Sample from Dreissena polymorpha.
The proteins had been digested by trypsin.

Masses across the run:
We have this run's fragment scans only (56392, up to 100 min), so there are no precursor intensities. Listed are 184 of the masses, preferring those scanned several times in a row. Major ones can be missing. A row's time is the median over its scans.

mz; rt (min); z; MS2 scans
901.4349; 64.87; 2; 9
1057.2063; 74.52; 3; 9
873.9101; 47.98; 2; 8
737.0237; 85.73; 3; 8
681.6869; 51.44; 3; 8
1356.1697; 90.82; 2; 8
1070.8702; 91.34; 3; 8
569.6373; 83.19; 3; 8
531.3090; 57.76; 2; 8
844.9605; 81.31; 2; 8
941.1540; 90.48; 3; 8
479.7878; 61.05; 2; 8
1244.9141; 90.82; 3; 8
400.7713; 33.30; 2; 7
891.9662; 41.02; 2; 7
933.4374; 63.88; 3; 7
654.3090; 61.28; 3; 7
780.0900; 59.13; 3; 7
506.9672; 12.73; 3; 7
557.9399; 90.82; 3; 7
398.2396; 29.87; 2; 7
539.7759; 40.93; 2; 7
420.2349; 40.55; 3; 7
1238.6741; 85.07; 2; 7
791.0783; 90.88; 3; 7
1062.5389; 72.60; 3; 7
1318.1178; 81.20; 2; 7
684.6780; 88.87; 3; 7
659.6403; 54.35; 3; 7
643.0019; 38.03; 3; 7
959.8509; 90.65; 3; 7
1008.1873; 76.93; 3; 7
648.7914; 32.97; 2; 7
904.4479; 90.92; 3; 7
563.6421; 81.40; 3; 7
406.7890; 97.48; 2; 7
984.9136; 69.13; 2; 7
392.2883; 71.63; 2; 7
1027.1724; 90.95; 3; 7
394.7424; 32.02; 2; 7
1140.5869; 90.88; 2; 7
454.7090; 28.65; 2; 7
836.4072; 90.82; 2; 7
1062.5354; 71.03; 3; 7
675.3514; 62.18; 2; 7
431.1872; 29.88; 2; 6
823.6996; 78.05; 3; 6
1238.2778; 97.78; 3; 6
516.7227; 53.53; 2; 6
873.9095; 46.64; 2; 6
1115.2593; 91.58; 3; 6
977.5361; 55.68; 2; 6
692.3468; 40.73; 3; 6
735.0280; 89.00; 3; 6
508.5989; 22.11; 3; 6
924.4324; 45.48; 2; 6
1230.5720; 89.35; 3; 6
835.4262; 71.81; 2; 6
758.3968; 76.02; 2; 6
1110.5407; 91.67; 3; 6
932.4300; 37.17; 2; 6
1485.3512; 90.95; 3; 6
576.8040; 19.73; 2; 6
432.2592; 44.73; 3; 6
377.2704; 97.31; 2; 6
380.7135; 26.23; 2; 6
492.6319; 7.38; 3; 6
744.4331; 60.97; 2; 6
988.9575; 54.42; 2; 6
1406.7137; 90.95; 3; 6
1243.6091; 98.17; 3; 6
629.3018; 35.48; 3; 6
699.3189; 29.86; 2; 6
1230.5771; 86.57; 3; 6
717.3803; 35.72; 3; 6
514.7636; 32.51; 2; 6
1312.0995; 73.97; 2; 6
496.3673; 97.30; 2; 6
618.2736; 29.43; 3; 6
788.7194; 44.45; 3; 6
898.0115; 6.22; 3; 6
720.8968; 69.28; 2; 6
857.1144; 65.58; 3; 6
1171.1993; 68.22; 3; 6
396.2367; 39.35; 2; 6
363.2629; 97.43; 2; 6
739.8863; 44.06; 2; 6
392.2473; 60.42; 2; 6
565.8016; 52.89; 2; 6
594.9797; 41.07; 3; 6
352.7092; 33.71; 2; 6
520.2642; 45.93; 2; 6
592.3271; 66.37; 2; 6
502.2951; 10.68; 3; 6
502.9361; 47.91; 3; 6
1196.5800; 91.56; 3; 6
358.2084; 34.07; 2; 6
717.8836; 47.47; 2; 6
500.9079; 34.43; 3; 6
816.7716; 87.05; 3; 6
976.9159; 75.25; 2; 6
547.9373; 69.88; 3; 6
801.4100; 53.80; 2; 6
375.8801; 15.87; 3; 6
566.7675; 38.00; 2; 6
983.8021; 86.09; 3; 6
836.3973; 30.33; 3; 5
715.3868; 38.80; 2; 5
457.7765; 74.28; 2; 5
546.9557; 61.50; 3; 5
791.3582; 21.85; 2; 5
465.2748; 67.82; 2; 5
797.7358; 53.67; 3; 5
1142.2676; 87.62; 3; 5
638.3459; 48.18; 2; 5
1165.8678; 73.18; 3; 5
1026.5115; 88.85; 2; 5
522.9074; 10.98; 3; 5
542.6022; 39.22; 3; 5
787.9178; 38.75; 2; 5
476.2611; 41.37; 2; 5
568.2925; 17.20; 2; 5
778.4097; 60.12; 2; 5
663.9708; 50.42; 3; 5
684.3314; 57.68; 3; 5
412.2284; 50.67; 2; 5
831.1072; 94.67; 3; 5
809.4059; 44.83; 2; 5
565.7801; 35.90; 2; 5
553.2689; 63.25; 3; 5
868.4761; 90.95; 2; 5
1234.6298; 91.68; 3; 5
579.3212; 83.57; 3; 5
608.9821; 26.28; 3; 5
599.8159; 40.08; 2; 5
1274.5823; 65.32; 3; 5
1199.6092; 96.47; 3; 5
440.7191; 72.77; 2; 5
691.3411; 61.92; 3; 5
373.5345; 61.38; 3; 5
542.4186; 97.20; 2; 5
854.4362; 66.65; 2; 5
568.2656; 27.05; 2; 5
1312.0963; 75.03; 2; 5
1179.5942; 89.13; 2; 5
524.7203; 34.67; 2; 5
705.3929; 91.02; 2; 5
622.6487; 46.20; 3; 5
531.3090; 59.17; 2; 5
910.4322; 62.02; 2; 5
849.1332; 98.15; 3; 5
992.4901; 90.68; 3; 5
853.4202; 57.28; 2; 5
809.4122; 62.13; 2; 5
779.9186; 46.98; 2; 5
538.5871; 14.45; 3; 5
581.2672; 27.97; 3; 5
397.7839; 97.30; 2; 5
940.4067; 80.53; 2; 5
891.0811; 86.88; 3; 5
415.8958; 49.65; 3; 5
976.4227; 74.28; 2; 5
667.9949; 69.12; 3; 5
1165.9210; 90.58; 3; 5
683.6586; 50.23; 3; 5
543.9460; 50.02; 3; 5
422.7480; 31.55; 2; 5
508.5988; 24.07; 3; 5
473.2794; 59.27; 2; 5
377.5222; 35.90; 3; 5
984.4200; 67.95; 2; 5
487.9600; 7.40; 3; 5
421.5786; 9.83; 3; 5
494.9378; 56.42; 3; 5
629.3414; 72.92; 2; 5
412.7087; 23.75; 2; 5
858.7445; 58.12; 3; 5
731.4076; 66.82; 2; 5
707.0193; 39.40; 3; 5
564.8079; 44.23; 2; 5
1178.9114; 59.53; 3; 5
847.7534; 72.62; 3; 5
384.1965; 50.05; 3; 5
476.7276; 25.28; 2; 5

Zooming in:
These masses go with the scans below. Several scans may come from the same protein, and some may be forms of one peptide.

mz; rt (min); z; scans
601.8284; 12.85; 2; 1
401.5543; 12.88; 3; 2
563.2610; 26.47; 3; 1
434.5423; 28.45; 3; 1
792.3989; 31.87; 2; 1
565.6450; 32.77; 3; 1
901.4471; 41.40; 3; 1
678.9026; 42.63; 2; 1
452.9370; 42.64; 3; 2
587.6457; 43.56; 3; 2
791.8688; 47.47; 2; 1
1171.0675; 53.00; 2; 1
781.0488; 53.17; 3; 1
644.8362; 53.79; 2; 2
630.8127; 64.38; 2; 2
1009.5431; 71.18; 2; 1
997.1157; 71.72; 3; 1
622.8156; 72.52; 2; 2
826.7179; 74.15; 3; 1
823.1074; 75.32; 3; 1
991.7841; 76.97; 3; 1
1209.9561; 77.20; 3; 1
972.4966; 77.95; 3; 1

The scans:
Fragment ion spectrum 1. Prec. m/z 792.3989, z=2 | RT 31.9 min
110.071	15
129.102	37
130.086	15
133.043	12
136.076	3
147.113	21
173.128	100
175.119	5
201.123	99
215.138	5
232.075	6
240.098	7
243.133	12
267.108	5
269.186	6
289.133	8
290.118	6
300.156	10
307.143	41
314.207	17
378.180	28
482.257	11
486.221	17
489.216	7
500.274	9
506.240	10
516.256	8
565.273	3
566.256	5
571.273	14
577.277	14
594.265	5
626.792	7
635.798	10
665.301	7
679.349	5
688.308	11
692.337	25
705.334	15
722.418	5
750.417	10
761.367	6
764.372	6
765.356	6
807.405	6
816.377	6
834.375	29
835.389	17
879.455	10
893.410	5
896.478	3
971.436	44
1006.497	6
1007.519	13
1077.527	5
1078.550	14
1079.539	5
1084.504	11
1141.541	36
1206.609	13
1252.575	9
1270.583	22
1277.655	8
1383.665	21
Candidate sequences:
  TVIEGLHEQAQAC[+57.0215]K	confident, 99%
Peaks accounted for:
  110.07 immonium H
  129.10 y1-H2O
  130.09 y1-NH3
  133.04 immonium C(cam)
  147.11 y1
  173.13 a2
  201.12 b2
  215.14 internal IE-CO
  232.08 internal AC[+57.0215]
  243.13 internal IE
  267.11 internal HE
  289.13 y2-H2O
  290.12 y2-NH3
  300.16 internal IEG
  307.14 y2
  314.21 b3
  378.18 y3
  482.26 b5-H2O
  486.22 y8(2+)
  489.22 y4-NH3
  500.27 b5
  506.24 y4
  571.27 y10(2+)
  577.28 y5
  626.79 y11-H2O(2+)
  635.80 y11(2+)
  688.31 y6-NH3
  692.34 y12(2+)
  705.33 y6
  722.42 a7
  750.42 b7
  834.38 y7
  879.46 b8
  971.44 y8
  1007.52 b9
  1078.55 b10
  1141.54 y10
  1206.61 b11
  1252.58 y11-H2O
  1270.58 y11
  1277.66 b12
  1383.67 y12

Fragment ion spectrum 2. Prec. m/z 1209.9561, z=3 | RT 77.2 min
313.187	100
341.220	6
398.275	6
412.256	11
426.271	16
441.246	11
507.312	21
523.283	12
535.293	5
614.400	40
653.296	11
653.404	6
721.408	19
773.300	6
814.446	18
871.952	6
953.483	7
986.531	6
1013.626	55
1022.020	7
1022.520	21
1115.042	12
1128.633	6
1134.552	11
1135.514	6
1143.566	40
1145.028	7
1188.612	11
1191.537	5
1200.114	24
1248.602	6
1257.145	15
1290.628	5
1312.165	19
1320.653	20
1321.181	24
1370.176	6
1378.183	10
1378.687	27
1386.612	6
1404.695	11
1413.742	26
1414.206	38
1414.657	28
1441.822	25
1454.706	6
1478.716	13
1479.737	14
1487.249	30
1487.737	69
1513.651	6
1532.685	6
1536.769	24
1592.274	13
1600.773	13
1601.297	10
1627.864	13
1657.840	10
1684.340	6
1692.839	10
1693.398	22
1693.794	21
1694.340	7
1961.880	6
Candidate sequences:
  IQALQVFADQLIGGEHYDADAIEDKRDQVLVR selected as M+2	likely, 65%
  IQALQVFADQ[+0.9840]LIGGEHYDADAIEDKRDQVLVR selected as M+1	unlikely, 30%
The 1 Da shift has two readings: isotope or deamidation.
Peaks accounted for (top candidate):
  313.19 b3
  341.22 internal LQV
  398.28 a4
  412.26 internal ALQV
  426.27 b4
  441.25 internal QALQ
  507.31 y8(2+)
  614.40 y5
  653.40 b6
  721.41 y12(2+)
  814.45 y14(2+)
  871.95 y15(2+)
  953.48 y16(2+)
  986.53 b9
  1013.63 y8
  1022.02 y17(2+)
  1022.52 y17(2+) M+1
  1115.04 y19(2+)
  1128.63 y9
  1134.55 y20-H2O(2+)
  1143.57 y20(2+)
  1200.11 y21(2+)
  1312.17 y23-NH3(2+)
  1320.65 y23(2+)
  1378.18 y24(2+)
  1378.69 y24(2+) M+1
  1404.70 y25-H2O(2+)
  1441.82 y12
  1478.72 y26-NH3(2+)
  1487.25 y26(2+)
  1536.77 y27(2+)
  1592.27 y28-NH3(2+)
  1600.77 y28(2+)
  1627.86 y14
  1684.34 y30-NH3(2+)
  1692.84 y30(2+)

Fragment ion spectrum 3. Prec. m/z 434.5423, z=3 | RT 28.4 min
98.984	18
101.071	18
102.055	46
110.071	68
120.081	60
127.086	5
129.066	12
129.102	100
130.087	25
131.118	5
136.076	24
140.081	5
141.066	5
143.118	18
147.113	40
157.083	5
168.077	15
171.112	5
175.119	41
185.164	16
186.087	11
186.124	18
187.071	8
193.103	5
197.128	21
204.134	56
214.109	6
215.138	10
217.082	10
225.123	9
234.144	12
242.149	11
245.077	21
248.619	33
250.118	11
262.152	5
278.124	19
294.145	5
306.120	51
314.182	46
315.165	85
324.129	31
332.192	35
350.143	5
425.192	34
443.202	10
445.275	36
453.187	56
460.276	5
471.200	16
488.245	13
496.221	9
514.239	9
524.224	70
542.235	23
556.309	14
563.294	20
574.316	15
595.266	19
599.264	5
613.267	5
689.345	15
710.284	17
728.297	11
Candidate sequences:
  EGHFAADEIQGK	confident, 99%
Peaks accounted for:
  101.07 immonium Q
  102.06 a1
  110.07 immonium H
  120.08 immonium F
  129.10 y1-H2O
  130.09 y1-NH3
  147.11 y1
  186.09 internal QG
  186.12 y2-H2O
  187.07 b2
  204.13 y2
  217.08 internal DE-CO
  242.15 internal IQ
  245.08 internal DE
  306.12 b3-H2O
  314.18 y3-H2O
  315.17 y3-NH3
  324.13 b3
  332.19 y3
  443.20 a4
  445.28 y4
  453.19 b4-H2O
  471.20 b4
  514.24 a5
  524.22 b5-H2O
  542.24 b5
  556.31 y5-H2O
  574.32 y5
  595.27 b6-H2O
  613.27 b6
  689.35 y6
  710.28 b7-H2O
  728.30 b7

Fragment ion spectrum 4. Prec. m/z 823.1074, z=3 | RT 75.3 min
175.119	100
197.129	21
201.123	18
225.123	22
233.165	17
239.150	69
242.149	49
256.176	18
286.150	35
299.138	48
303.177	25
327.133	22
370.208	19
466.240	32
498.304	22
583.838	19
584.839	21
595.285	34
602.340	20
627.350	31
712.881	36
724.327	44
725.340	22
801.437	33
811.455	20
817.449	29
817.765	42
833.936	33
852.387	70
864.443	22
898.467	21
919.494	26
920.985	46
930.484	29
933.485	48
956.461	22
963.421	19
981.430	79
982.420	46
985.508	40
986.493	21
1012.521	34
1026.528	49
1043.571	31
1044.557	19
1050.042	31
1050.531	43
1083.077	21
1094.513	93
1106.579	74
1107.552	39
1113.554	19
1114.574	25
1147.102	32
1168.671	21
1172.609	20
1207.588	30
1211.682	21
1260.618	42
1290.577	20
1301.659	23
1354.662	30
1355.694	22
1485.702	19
Candidate sequences:
  VRLEELAQAREELEQAWIQR	confident, 99%
Peaks accounted for:
  175.12 y1
  239.15 b2-NH3
  256.18 b2
  286.15 y2-NH3
  303.18 y2
  498.30 b4
  583.84 b10(2+)
  602.34 y4
  627.35 b5
  712.88 b12(2+)
  801.44 y6
  811.46 b7
  833.94 b14(2+)
  864.44 y14(2+)
  920.99 y15(2+)
  930.48 y7
  933.49 b16(2+)
  985.51 y16(2+)
  1026.53 b17(2+)
  1043.57 y8
  1050.04 y17(2+)
  1083.08 b18(2+)
  1106.58 y18(2+)
  1147.10 b19(2+)
  1172.61 y9
  1301.66 y10
Further peaks fit a co-eluting peptide: LQQLFNHTMFILEQEEYQR, 3+, precursor 823.07. Ions: b2 242.15, b3 370.21, y3 466.24, y4 595.29, y5 724.33, y6 852.39, y7 981.43, y8 1094.51, b9 1113.55, b10 1260.62, y10 1354.66, y11 1485.70

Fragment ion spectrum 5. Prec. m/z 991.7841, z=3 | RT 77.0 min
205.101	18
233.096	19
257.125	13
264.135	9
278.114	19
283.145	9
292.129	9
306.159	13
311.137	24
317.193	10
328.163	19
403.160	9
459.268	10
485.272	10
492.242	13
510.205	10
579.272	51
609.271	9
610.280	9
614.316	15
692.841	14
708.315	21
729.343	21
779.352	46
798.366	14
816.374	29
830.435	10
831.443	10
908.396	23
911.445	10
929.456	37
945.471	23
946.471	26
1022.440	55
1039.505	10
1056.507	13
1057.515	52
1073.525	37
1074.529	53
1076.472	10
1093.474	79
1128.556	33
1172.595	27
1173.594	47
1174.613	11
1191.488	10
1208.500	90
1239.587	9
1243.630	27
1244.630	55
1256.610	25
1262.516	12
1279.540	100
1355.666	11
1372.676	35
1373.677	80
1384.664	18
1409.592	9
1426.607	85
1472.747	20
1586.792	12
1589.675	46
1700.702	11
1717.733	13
Candidate sequences:
  KQDLEDSLQAQQYFADANEAESWMR	confident, 99%
Peaks accounted for:
  257.13 internal QQ
  264.14 internal QY-CO
  283.15 internal YF-CO
  292.13 internal QY
  306.16 y2
  311.14 internal YF
  328.16 internal QAQ
  403.16 internal ESW
  485.27 b4
  492.24 y3
  579.27 y4
  614.32 b5
  692.84 b12(2+)
  708.32 y5
  729.34 b6
  779.35 y6
  798.37 b7-H2O
  816.37 b7
  908.40 y7
  911.45 b8-H2O
  929.46 b8
  1022.44 y8
  1039.51 b9-H2O
  1057.52 b9
  1093.47 y9
  1128.56 b10
  1208.50 y10
  1239.59 b11-NH3
  1256.61 b11
  1262.52 y11-NH3
  1279.54 y11
  1384.66 b12
  1409.59 y12-NH3
  1426.61 y12
  1589.68 y13
  1700.70 y14-NH3
  1717.73 y14

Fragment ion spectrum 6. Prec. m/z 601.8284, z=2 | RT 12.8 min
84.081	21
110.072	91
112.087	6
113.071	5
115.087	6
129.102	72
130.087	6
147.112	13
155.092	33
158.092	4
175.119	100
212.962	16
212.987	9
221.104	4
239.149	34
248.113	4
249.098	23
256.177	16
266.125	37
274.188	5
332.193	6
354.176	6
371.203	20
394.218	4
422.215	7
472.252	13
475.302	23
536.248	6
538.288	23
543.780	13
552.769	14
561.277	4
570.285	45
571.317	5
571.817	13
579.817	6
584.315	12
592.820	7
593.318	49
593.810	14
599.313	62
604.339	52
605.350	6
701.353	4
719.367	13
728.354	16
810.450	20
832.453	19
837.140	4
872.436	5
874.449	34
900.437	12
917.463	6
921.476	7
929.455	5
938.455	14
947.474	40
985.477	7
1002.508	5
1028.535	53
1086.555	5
Candidate sequences:
  VRDLDETAKR	confident, 99%
Peaks accounted for:
  84.08 immonium K-NH3
  112.09 immonium R-NH3
  158.09 y1-NH3
  175.12 y1
  239.15 b2-NH3
  256.18 b2
  354.18 b3-NH3
  371.20 b3
  475.30 y4
  543.78 y9-NH3(2+)
  571.32 a5
  592.82 parent-H2O(2+)
  593.32 parent-NH3(2+)
  599.31 b5
  604.34 y5
  701.35 y6-H2O
  719.37 y6
  728.35 b6
  832.45 y7
  900.44 b8
  929.46 y8-H2O
  947.47 y8
  1028.54 b9
  1086.56 y9-NH3

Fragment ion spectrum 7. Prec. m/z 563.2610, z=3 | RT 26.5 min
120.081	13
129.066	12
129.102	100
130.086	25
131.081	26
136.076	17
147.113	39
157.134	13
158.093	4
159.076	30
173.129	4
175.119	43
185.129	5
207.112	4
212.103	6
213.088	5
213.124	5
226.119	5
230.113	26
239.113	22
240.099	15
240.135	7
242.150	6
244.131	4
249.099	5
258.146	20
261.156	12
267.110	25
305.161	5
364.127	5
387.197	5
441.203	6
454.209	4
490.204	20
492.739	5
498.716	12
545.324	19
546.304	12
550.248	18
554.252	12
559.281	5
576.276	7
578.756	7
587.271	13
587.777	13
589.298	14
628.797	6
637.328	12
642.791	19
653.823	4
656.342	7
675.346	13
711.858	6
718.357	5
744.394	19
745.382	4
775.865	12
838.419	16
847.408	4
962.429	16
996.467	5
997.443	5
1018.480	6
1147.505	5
Candidate sequences:
  HEDFDRAIDGQQEK	confident, 99%
Peaks accounted for:
  120.08 immonium F
  129.10 y1-H2O
  130.09 y1-NH3
  147.11 y1
  239.11 a2
  249.10 b2-H2O
  258.15 y2-H2O
  267.11 b2
  364.13 b3-H2O
  387.20 y3-NH3
  492.74 b8(2+)
  550.25 b9(2+)
  578.76 b10(2+)
  589.30 y5
  642.79 b11(2+)
  653.82 y11(2+)
  775.87 y13(2+)

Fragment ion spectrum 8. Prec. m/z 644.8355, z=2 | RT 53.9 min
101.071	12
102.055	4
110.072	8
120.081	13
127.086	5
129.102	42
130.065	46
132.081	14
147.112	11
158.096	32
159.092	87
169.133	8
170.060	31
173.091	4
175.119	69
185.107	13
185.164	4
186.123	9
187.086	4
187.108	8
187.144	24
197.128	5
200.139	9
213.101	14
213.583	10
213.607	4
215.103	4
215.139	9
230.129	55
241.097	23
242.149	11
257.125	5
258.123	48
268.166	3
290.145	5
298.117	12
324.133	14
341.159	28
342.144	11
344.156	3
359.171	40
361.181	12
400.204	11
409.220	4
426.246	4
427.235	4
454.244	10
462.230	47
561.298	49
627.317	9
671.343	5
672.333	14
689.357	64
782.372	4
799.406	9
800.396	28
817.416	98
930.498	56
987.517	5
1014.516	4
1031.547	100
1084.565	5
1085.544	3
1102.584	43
Candidate sequences:
  WATLQQVTADR	confident, 99%
Peaks accounted for:
  101.07 immonium Q
  159.09 immonium W
  173.09 internal AT
  175.12 y1
  187.14 internal TL-CO
  197.13 internal TL-H2O
  215.14 internal TL
  230.13 a2
  242.15 internal LQ
  257.13 internal QQ
  258.12 b2
  290.15 y2
  341.16 b3-H2O
  344.16 y3-NH3
  359.17 b3
  361.18 y3
  400.20 y7-H2O(2+)
  454.24 b4-H2O
  462.23 y4
  561.30 y5
  671.34 y6-H2O
  672.33 y6-NH3
  689.36 y6
  799.41 y7-H2O
  800.40 y7-NH3
  817.42 y7
  930.50 y8
  1014.52 y9-NH3
  1031.55 y9
  1084.57 y10-H2O
  1102.58 y10

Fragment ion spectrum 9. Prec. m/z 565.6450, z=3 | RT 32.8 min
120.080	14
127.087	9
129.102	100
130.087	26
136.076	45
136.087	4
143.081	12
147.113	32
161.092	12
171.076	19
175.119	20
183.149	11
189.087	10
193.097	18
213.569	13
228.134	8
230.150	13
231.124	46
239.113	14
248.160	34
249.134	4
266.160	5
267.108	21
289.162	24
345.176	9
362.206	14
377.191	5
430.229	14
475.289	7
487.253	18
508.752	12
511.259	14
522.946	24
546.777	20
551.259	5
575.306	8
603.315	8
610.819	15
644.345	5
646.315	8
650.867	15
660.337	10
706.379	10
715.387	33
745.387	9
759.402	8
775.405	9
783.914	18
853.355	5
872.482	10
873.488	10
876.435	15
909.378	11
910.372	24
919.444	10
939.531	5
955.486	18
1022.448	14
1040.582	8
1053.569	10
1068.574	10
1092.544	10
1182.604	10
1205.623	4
Candidate sequences:
  KHEGLERDLAALNTK	confident, 99%
Peaks accounted for:
  129.10 y1-H2O
  130.09 y1-NH3
  147.11 y1
  230.15 y2-H2O
  248.16 y2
  249.13 b2-NH3
  266.16 b2
  345.18 y3-NH3
  362.21 y3
  377.19 b3-H2O
  475.29 y4
  522.95 y14(3+)
  575.31 b10(2+)
  610.82 b11(2+)
  650.87 y12(2+)
  706.38 y13-H2O(2+)
  715.39 y13(2+)
  775.41 y14-NH3(2+)
  783.91 y14(2+)

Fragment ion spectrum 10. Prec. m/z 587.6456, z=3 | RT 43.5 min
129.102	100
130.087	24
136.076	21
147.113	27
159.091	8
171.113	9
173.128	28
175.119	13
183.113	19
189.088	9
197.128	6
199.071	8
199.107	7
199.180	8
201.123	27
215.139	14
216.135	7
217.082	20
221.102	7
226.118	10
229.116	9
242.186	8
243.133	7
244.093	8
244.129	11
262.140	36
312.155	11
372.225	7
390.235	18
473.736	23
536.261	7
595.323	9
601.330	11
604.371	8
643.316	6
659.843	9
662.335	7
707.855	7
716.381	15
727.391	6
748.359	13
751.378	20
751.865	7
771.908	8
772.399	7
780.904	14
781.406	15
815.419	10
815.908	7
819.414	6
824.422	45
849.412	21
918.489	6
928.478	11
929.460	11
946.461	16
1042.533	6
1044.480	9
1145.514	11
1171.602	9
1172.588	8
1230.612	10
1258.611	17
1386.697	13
Candidate sequences:
  ISELEDRWQTLKDK	confident, 99%
Peaks accounted for:
  129.10 y1-H2O
  130.09 y1-NH3
  147.11 y1
  159.09 immonium W
  173.13 a2
  183.11 b2-H2O
  189.09 internal SE-CO
  197.13 internal TL-H2O
  199.07 internal SE-H2O
  201.12 b2
  215.14 internal TL
  217.08 internal SE
  242.19 internal LK
  243.13 internal EL
  244.13 y2-H2O
  262.14 y2
  312.16 b3-H2O
  372.23 y3-H2O
  390.24 y3
  595.32 y9(2+)
  604.37 y5
  659.84 y10(2+)
  716.38 y11(2+)
  771.91 y12-H2O(2+)
  772.40 y12-NH3(2+)
  780.90 y12(2+)
  781.41 y12(2+) M+1
  815.42 y13-H2O(2+)
  815.91 y13-NH3(2+)
  824.42 y13(2+)
  1172.59 y9-NH3
  1230.61 a10
  1258.61 b10

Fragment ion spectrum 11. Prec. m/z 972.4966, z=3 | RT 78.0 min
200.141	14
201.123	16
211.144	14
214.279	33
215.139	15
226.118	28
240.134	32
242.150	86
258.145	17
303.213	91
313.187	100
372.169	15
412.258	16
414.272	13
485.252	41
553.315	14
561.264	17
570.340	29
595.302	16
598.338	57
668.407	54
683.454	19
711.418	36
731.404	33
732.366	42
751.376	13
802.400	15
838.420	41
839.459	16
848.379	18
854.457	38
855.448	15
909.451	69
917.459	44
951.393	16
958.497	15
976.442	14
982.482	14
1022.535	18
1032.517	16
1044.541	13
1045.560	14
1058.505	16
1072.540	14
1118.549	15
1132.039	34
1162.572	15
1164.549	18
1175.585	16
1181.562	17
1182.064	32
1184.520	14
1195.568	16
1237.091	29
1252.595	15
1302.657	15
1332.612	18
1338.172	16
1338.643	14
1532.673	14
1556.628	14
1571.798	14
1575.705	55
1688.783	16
Candidate sequences:
  IQALQVFADQLIGGEHYDADAIEDKR	probable, 90%
Peaks accounted for:
  242.15 b2
  303.21 y2
  313.19 b3
  412.26 internal ALQV
  731.40 y6
  917.46 y8
  1058.51 y19(2+)
  1132.04 y20(2+)
  1181.56 y21(2+)
  1182.06 y21(2+) M+1
  1195.57 y10
  1237.09 y22-NH3(2+)
  1332.61 y11
  1575.71 y14
  1688.78 y15

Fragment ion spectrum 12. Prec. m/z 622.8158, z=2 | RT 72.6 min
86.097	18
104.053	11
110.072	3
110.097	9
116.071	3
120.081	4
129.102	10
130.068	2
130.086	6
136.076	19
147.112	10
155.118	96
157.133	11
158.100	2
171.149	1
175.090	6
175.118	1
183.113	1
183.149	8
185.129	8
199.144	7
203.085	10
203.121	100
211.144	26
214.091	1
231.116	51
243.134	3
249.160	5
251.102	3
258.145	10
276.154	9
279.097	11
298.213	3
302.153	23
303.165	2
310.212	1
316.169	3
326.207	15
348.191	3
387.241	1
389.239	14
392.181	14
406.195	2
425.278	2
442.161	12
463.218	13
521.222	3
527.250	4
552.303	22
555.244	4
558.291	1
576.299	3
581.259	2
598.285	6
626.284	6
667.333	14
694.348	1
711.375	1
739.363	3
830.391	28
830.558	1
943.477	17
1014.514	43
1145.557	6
Candidate sequences:
  VMALYDYLEK	confident, 99%
Peaks accounted for:
  86.10 immonium L/I
  104.05 immonium M
  129.10 y1-H2O
  130.09 y1-NH3
  136.08 immonium Y
  147.11 y1
  157.13 internal AL-CO
  175.09 internal MA-CO
  185.13 internal AL
  203.09 internal MA
  203.12 a2
  231.12 b2
  243.13 internal LE
  251.10 internal YD-CO
  258.15 y2-H2O
  276.15 y2
  279.10 internal YD
  302.15 b3
  316.17 internal MAL
  348.19 internal ALY
  389.24 y3
  392.18 internal LYD
  406.20 internal YLE
  442.16 internal YDY
  463.22 internal ALYD
  521.22 internal DYLE
  552.30 y4
  555.24 internal LYDY
  667.33 y5
  830.39 y6
  943.48 y7
  1014.51 y8
  1145.56 y9

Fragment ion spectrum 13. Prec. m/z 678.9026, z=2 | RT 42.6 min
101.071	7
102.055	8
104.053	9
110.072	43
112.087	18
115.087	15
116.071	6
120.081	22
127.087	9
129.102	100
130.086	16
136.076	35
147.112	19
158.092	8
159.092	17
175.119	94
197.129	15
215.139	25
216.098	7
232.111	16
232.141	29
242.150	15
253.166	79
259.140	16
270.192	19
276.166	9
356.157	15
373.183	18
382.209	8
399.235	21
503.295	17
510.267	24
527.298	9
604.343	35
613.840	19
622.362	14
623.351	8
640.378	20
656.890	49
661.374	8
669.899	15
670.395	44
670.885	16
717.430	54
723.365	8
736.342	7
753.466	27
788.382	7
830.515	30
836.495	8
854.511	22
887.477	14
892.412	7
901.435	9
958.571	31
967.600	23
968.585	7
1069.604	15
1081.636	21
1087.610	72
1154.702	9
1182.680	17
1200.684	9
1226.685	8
Candidate sequences:
  IREQIITLNTR	confident, 99%
Peaks accounted for:
  101.07 immonium Q
  102.06 immonium E
  112.09 immonium R-NH3
  158.09 y1-NH3
  175.12 y1
  197.13 internal IT-H2O
  215.14 internal IT
  216.10 internal NT
  242.15 internal QI
  253.17 b2-NH3
  259.14 y2-NH3
  270.19 b2
  276.17 y2
  373.18 y3-NH3
  382.21 b3-NH3
  399.24 b3
  503.30 y4
  510.27 b4-NH3
  527.30 b4
  604.34 y5
  613.84 y10-NH3(2+)
  622.36 y10(2+)
  623.35 b5-NH3
  640.38 b5
  669.90 parent-H2O(2+)
  670.40 parent-NH3(2+)
  717.43 y6
  753.47 b6
  830.52 y7
  836.50 b7-H2O
  854.51 b7
  958.57 y8
  967.60 b8
  1069.60 y9-H2O
  1081.64 b9
  1087.61 y9
  1182.68 b10
  1226.69 y10-NH3

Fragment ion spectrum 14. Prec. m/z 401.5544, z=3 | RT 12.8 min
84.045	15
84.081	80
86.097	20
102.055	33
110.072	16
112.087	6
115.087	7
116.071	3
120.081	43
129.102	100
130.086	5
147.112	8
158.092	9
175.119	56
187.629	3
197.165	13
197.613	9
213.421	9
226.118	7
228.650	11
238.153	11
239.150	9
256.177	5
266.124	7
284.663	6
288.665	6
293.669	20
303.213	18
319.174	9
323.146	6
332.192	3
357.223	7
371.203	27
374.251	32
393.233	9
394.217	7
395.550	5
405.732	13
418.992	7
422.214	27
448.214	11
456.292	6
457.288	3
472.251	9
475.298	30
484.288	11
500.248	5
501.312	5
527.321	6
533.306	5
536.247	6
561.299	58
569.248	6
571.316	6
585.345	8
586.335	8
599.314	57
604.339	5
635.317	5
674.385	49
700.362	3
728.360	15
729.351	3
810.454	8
Same neutral mass as scan 6, at another charge and at about the same time. Shared peaks include scan 6's b2, b3, b5, b6, y1, y4 and y5.
Candidate sequences:
  VRDLDETAKR	confident, 99%
Peaks accounted for:
  84.05 immonium E-H2O
  84.08 immonium K-NH3
  86.10 immonium L/I
  102.06 immonium E
  112.09 immonium R-NH3
  120.08 b2-NH3(2+)
  158.09 y1-NH3
  175.12 y1
  187.63 y3(2+)
  238.15 y4(2+)
  239.15 b2-NH3
  256.18 b2
  293.67 y5-H2O(2+)
  303.21 y2
  357.22 y3-NH3
  371.20 b3
  374.25 y3
  395.55 parent-H2O(3+)
  456.29 a4
  457.29 y4-H2O
  475.30 y4
  484.29 b4
  500.25 internal RDLD
  571.32 a5
  586.34 y5-H2O
  599.31 b5
  604.34 y5
  700.36 a6
  728.36 b6

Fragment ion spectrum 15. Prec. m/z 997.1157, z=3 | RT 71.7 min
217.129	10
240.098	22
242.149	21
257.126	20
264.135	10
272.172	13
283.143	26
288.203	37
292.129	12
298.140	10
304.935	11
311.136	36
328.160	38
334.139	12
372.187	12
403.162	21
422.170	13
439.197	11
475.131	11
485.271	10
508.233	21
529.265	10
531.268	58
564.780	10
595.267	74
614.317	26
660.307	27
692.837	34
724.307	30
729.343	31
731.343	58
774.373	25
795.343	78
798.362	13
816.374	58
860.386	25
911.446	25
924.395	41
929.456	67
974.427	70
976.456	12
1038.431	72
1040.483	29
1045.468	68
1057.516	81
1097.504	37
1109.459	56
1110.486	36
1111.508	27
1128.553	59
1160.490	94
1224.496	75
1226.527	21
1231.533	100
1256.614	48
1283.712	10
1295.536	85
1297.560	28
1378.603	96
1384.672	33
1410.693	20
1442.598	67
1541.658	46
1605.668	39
Relative to scan 5, this peptide measures about 15.99 Da heavier. The peaks in common include scan 5's b6, b7, b8, b9, b10, b11, b12 and b12(2+). Moved by the same mass: scan 5's y3 to 508.23, y4 to 595.27, y5 to 724.31, y6 to 795.34, y7 to 924.40.
Candidate sequences:
  KQDLEDSLQAQQYFADANEAESWM[+15.9949]R	confident, 99%
Peaks accounted for:
  242.15 internal LQ
  257.13 internal QQ
  264.14 internal QY-CO
  292.13 internal QY
  298.14 y4(2+)
  328.16 internal QAQ
  334.14 internal FAD
  372.19 b3
  403.16 internal ESW
  439.20 internal QYF
  485.27 b4
  508.23 y3
  529.27 b9(2+)
  531.27 y4-CH4SO
  564.78 b10(2+)
  595.27 y4
  614.32 b5
  660.31 y5-CH4SO
  692.84 b12(2+)
  724.31 y5
  729.34 b6
  731.34 y6-CH4SO
  774.37 b13(2+)
  795.34 y6
  798.36 b7-H2O
  816.37 b7
  860.39 y7-CH4SO
  911.45 b8-H2O
  924.40 y7
  929.46 b8
  974.43 y8-CH4SO
  976.46 b17(2+)
  1038.43 y8
  1040.48 b9-NH3
  1045.47 y9-CH4SO
  1057.52 b9
  1109.46 y9
  1128.55 b10
  1160.49 y10-CH4SO
  1224.50 y10
  1231.53 y11-CH4SO
  1256.61 b11
  1295.54 y11
  1378.60 y12-CH4SO
  1384.67 b12
  1442.60 y12
  1541.66 y13-CH4SO
  1605.67 y13

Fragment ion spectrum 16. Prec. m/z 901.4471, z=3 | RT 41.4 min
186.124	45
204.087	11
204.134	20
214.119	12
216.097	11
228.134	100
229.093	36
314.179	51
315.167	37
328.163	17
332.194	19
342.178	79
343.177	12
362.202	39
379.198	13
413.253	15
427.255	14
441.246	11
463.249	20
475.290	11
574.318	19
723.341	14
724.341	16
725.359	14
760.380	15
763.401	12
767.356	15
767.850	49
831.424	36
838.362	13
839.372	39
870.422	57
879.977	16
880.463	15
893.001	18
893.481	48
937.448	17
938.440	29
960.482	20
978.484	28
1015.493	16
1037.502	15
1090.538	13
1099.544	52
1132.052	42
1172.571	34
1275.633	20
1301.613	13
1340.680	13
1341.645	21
Against scan 3, the neutral mass is about 1400.71 Da heavier. The peaks in common include scan 3's y2, y3 and y5.
Candidate sequences:
  INNVSQQGTAM[+15.9949]IKEGHFAADEIQGK	probable, 90%
Peaks accounted for:
  186.12 y2-H2O
  204.13 y2
  214.12 internal NV
  216.10 internal SQ
  228.13 b2
  229.09 internal NN
  314.18 a3
  315.17 y3-NH3
  328.16 internal NNV
  332.19 y3
  342.18 b3
  413.25 a4
  441.25 b4
  574.32 y5
  760.38 y7
  831.42 y8
  960.48 y9-H2O
  978.48 y9
  1015.49 y19-NH3(2+)
  1172.57 y11
  1301.61 y12

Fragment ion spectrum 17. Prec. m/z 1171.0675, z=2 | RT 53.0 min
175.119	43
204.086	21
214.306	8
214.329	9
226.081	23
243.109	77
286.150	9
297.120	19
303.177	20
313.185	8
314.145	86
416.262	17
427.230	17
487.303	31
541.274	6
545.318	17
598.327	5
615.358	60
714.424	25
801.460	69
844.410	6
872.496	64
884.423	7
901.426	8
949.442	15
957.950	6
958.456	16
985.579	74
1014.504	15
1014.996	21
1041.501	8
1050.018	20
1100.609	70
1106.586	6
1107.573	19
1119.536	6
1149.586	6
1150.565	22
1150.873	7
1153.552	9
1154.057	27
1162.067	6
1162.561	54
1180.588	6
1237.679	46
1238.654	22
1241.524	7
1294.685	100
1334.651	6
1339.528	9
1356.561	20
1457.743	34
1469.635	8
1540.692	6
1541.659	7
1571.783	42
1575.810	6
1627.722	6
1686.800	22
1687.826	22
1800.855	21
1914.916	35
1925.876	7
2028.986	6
Candidate sequences:
  NQALNNDNYGHDLASVQALQR	confident, 99%
Peaks accounted for:
  175.12 y1
  226.08 b2-NH3
  243.11 b2
  286.15 a3
  297.12 b3-NH3
  303.18 y2
  313.19 internal QAL
  314.15 b3
  416.26 y3
  427.23 b4
  487.30 y4
  541.27 b5
  598.33 y5-NH3
  615.36 y5
  714.42 y6
  801.46 y7
  872.50 y8
  949.44 y17-NH3(2+)
  957.95 y17(2+)
  985.58 y9
  1014.50 y18(2+)
  1041.50 y19-NH3(2+)
  1050.02 y19(2+)
  1100.61 y10
  1162.07 parent-H2O(2+)
  1162.56 parent-NH3(2+)
  1237.68 y11
  1241.52 b11
  1294.69 y12
  1339.53 b12-NH3
  1356.56 b12
  1457.74 y13
  1469.64 b13
  1540.69 b14
  1571.78 y14
  1627.72 b15
  1686.80 y15
  1800.86 y16
  1914.92 y17
  1925.88 b18

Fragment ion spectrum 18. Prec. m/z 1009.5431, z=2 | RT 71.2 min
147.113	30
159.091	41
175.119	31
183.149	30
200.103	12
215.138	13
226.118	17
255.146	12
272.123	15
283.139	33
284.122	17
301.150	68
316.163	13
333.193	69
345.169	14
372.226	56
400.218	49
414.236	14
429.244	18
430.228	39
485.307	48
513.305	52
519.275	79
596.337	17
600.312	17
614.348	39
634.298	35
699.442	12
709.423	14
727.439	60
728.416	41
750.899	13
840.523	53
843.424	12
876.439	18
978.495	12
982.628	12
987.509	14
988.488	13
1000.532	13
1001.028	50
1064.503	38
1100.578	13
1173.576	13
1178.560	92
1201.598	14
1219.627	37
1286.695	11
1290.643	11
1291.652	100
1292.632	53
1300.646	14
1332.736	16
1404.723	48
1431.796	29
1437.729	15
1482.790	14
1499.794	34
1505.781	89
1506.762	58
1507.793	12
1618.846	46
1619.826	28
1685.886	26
Candidate sequences:
  KGDVLTLLNSTNKDWWK	confident, 99%
Peaks accounted for:
  147.11 y1
  159.09 immonium W
  215.14 internal LT
  272.12 internal GDV
  283.14 b3-H2O
  284.12 b3-NH3
  301.15 b3
  316.16 y2-NH3
  333.19 y2
  372.23 a4
  400.22 b4
  485.31 a5
  513.31 b5
  519.28 y3
  596.34 b6-H2O
  614.35 b6
  634.30 y4
  699.44 a7
  709.42 b7-H2O
  727.44 b7
  840.52 b8
  876.44 y6
  1000.53 parent-H2O(2+)
  1001.03 parent-NH3(2+)
  1064.50 y8
  1178.56 y9
  1291.65 y10
  1404.72 y11
  1482.79 b14-NH3
  1499.79 b14
  1505.78 y12
  1618.85 y13
  1685.89 b15

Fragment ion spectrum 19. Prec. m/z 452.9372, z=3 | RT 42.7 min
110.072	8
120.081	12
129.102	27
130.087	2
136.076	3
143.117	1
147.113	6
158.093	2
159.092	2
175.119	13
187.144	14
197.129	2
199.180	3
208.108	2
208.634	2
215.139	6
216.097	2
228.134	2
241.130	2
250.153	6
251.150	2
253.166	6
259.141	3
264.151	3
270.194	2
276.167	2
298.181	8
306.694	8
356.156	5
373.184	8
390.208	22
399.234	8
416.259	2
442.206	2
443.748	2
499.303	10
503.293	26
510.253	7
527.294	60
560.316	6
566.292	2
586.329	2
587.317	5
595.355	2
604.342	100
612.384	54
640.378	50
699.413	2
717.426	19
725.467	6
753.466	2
Same neutral mass as scan 13, at another charge and at about the same time. Recurring here: that scan's b4, b5, b6, y1, y2, y4, y5 and y6.
Candidate sequences:
  IREQIITLNTR	confident, 99%
Peaks accounted for:
  158.09 y1-NH3
  175.12 y1
  187.14 internal IT-CO
  197.13 internal IT-H2O
  215.14 internal IT
  216.10 internal NT
  228.13 internal LN
  253.17 b2-NH3
  259.14 y2-NH3
  264.15 b4(2+)
  270.19 b2
  276.17 y2
  373.18 y3-NH3
  390.21 y3
  399.23 b3
  499.30 a4
  503.29 y4
  527.29 b4
  586.33 y5-H2O
  587.32 y5-NH3
  604.34 y5
  612.38 a5
  640.38 b5
  699.41 y6-H2O
  717.43 y6
  725.47 a6
  753.47 b6

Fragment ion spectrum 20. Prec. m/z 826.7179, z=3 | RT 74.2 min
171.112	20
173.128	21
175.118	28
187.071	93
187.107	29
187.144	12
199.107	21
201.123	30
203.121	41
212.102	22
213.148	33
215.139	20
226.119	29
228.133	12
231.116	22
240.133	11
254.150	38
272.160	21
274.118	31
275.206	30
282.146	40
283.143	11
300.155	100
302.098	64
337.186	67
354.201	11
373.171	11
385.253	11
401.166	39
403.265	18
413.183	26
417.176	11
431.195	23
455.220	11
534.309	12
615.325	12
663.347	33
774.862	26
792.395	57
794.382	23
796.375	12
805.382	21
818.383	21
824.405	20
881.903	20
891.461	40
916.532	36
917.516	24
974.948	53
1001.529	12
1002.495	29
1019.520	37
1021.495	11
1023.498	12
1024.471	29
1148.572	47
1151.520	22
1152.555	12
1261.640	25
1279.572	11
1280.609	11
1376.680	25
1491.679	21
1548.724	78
Candidate sequences:
  EGIMVGEDVGDDLEQVEEMQKK	confident, 99%
Peaks accounted for:
  171.11 internal GI
  187.07 b2
  203.12 internal MV-CO
  228.13 internal QV
  231.12 internal MV
  272.16 a3
  275.21 y2
  282.15 b3-H2O
  300.16 b3
  302.10 internal GED
  385.25 y3-H2O
  401.17 internal VGED
  403.27 y3
  413.18 b4-H2O
  431.20 b4
  534.31 y4
  663.35 y5
  774.86 y13(2+)
  792.40 y6
  824.41 y14(2+)
  881.90 y15(2+)
  891.46 y7
  974.95 y17(2+)
  1002.50 y8-NH3
  1019.52 y8
  1024.47 y18(2+)
  1148.57 y9
  1261.64 y10
  1376.68 y11
  1491.68 y12
  1548.72 y13

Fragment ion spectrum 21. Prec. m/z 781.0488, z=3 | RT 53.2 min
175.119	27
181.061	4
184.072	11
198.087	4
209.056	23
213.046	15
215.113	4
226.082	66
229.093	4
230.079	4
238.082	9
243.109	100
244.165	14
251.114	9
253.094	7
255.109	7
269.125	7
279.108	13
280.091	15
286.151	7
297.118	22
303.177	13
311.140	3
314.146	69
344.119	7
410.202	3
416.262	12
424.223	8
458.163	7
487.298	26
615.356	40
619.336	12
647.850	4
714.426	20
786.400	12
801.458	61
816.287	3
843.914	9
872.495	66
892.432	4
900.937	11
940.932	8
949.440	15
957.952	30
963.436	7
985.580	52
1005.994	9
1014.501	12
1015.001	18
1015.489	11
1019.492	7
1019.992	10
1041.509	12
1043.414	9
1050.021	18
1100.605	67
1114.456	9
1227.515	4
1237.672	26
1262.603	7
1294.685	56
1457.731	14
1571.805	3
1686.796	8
Same neutral mass as scan 17, in a different charge state and at about the same time. Recurring here: scan 17's y9, y10, y11, y12, y14, y17(2+), y18(2+) and y19(2+).
Candidate sequences:
  NQALNNDNYGHDLASVQALQR	confident, 99%
Peaks accounted for:
  175.12 y1
  215.11 a2
  226.08 b2-NH3
  229.09 internal NN
  230.08 internal ND
  243.11 b2
  253.09 internal HD
  286.15 a3
  297.12 b3-NH3
  303.18 y2
  314.15 b3
  344.12 internal NND
  410.20 b4-NH3
  416.26 y3
  458.16 internal NNDN
  487.30 y4
  615.36 y5
  619.34 y11(2+)
  647.85 y12(2+)
  714.43 y6
  786.40 y14(2+)
  801.46 y7
  843.91 y15(2+)
  872.50 y8
  900.94 y16(2+)
  949.44 y17-NH3(2+)
  957.95 y17(2+)
  963.44 b18(2+)
  985.58 y9
  1005.99 y18-NH3(2+)
  1014.50 y18(2+)
  1015.00 y18(2+) M+1
  1019.99 b19(2+)
  1041.51 y19-NH3(2+)
  1050.02 y19(2+)
  1100.61 y10
  1237.67 y11
  1294.69 y12
  1571.81 y14

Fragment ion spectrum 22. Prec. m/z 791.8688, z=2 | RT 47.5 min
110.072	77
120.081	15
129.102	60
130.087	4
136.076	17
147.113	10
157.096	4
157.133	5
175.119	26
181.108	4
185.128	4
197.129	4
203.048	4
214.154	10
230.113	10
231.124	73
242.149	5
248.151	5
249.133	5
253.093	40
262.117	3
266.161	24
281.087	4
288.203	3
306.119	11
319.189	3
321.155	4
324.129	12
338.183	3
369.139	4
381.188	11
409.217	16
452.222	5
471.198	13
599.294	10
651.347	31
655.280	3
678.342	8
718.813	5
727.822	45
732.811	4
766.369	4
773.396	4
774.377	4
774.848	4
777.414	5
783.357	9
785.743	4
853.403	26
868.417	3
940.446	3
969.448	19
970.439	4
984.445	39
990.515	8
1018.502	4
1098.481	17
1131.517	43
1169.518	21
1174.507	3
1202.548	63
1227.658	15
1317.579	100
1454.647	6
Candidate sequences:
  KHDAFMSDLEAYR	confident, 99%
Peaks accounted for:
  110.07 immonium H
  120.08 immonium F
  136.08 immonium Y
  175.12 y1
  248.15 b2-H2O
  249.13 b2-NH3
  253.09 internal HD
  266.16 b2
  321.16 y2-NH3
  324.13 internal HDA
  338.18 y2
  381.19 b3
  409.22 y3
  452.22 b4
  471.20 internal HDAF
  599.29 b5
  651.35 y5
  718.81 y12-H2O(2+)
  727.82 y12(2+)
  766.37 y6
  783.36 parent-NH3(2+)
  853.40 y7
  984.45 y8
  1131.52 y9
  1174.51 b10
  1202.55 y10
  1317.58 y11
  1454.65 y12

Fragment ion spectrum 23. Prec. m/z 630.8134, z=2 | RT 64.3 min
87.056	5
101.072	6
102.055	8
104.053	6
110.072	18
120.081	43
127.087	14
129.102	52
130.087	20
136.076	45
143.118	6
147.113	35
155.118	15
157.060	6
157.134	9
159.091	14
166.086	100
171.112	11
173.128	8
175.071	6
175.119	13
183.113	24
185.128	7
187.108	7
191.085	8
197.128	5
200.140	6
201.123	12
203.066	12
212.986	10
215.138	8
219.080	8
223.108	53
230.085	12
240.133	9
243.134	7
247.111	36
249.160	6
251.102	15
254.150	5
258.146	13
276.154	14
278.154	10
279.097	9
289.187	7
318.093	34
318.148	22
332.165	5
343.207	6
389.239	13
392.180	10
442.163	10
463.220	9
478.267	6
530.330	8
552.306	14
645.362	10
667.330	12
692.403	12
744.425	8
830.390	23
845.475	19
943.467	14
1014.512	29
Against scan 12, the neutral mass is about 16.00 Da heavier. Recurring here: that scan's y1, y2, y3, y4, y5, y6, y7 and y8. Moved by the same mass: scan 12's b2 to 247.11, b3 to 318.15.
Candidate sequences:
  VM[+15.9949]ALYDYLEK	confident, 99%
Peaks accounted for:
  102.06 immonium E
  104.05 immonium M
  129.10 y1-H2O
  130.09 y1-NH3
  136.08 immonium Y
  147.11 y1
  183.11 b2-CH4SO
  247.11 b2
  254.15 b3-CH4SO
  258.15 y2-H2O
  276.15 y2
  318.15 b3
  332.17 internal M[+15.9949]AL
  389.24 y3
  392.18 internal LYD
  442.16 internal YDY
  463.22 internal ALYD
  552.31 y4
  667.33 y5
  830.39 y6
  943.47 y7
  1014.51 y8
Further peaks fit a co-eluting peptide: SDDVTVDAGLAAK, 2+, precursor 631.32. Ions: b2 203.07, y3 289.19, b3 318.09, y6 530.33, y8 744.43, y9 845.48

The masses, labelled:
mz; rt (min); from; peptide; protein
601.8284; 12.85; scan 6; VRDLDETAKR; SH3 domain-containing protein (A0A9D3XYY4)
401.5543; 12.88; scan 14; VRDLDETAKR; SH3 domain-containing protein (A0A9D3XYY4)
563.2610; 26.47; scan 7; HEDFDRAIDGQQEK; SH3 domain-containing protein (A0A9D3XYY4)
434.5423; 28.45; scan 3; EGHFAADEIQGK; SH3 domain-containing protein (A0A9D3XYY4)
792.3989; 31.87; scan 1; TVIEGLHEQAQAC[+57.0215]K; SH3 domain-containing protein (A0A9D3XYY4)
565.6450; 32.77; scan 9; KHEGLERDLAALNTK; SH3 domain-containing protein (A0A9D3XYY4)
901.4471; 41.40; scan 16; INNVSQQGTAM[+15.9949]IKEGHFAADEIQGK; SH3 domain-containing protein (A0A9D3XYY4)
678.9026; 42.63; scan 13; IREQIITLNTR; SH3 domain-containing protein (A0A9D3XYY4)
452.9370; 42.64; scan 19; IREQIITLNTR; SH3 domain-containing protein (A0A9D3XYY4)
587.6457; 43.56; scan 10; ISELEDRWQTLKDK; SH3 domain-containing protein (A0A9D3XYY4)
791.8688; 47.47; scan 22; KHDAFMSDLEAYR; SH3 domain-containing protein (A0A9D3XYY4)
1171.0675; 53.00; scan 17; NQALNNDNYGHDLASVQALQR; SH3 domain-containing protein (A0A9D3XYY4)
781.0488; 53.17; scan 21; NQALNNDNYGHDLASVQALQR; SH3 domain-containing protein (A0A9D3XYY4)
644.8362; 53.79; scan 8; WATLQQVTADR; SH3 domain-containing protein (A0A9D3XYY4)
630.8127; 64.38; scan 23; VM[+15.9949]ALYDYLEK; SH3 domain-containing protein (A0A9D3XYY4)
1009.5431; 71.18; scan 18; KGDVLTLLNSTNKDWWK; SH3 domain-containing protein (A0A9D3XYY4)
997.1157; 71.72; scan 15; KQDLEDSLQAQQYFADANEAESWM[+15.9949]R; SH3 domain-containing protein (A0A9D3XYY4)
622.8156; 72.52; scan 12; VMALYDYLEK; SH3 domain-containing protein (A0A9D3XYY4)
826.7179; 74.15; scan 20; EGIMVGEDVGDDLEQVEEMQKK; SH3 domain-containing protein (A0A9D3XYY4)
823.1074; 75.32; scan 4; VRLEELAQAREELEQAWIQR; SH3 domain-containing protein (A0A9D3XYY4)
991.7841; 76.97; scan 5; KQDLEDSLQAQQYFADANEAESWMR; SH3 domain-containing protein (A0A9D3XYY4)
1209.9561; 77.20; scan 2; IQALQVFADQLIGGEHYDADAIEDKRDQVLVR selected as M+2 (uncertain); SH3 domain-containing protein (A0A9D3XYY4)
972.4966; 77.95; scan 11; IQALQVFADQLIGGEHYDADAIEDKR; SH3 domain-containing protein (A0A9D3XYY4)

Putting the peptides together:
- Scans 1, 2, 3, 4, 5, 6, 7, 8, 9, 10, 11, 12, 13, 14, 15, 16, 17, 18, 19, 20, 21, 22 and 23: 18 peptides of SH3 domain-containing protein (DPMN_194384, A0A9D3XYY4). These scans cover residues 451-489, 494-518, 542-568, 583-592, 601-617, 701-722, 759-780, 808-853, 1071-1090 and 1138-1183 of its 1925 residues.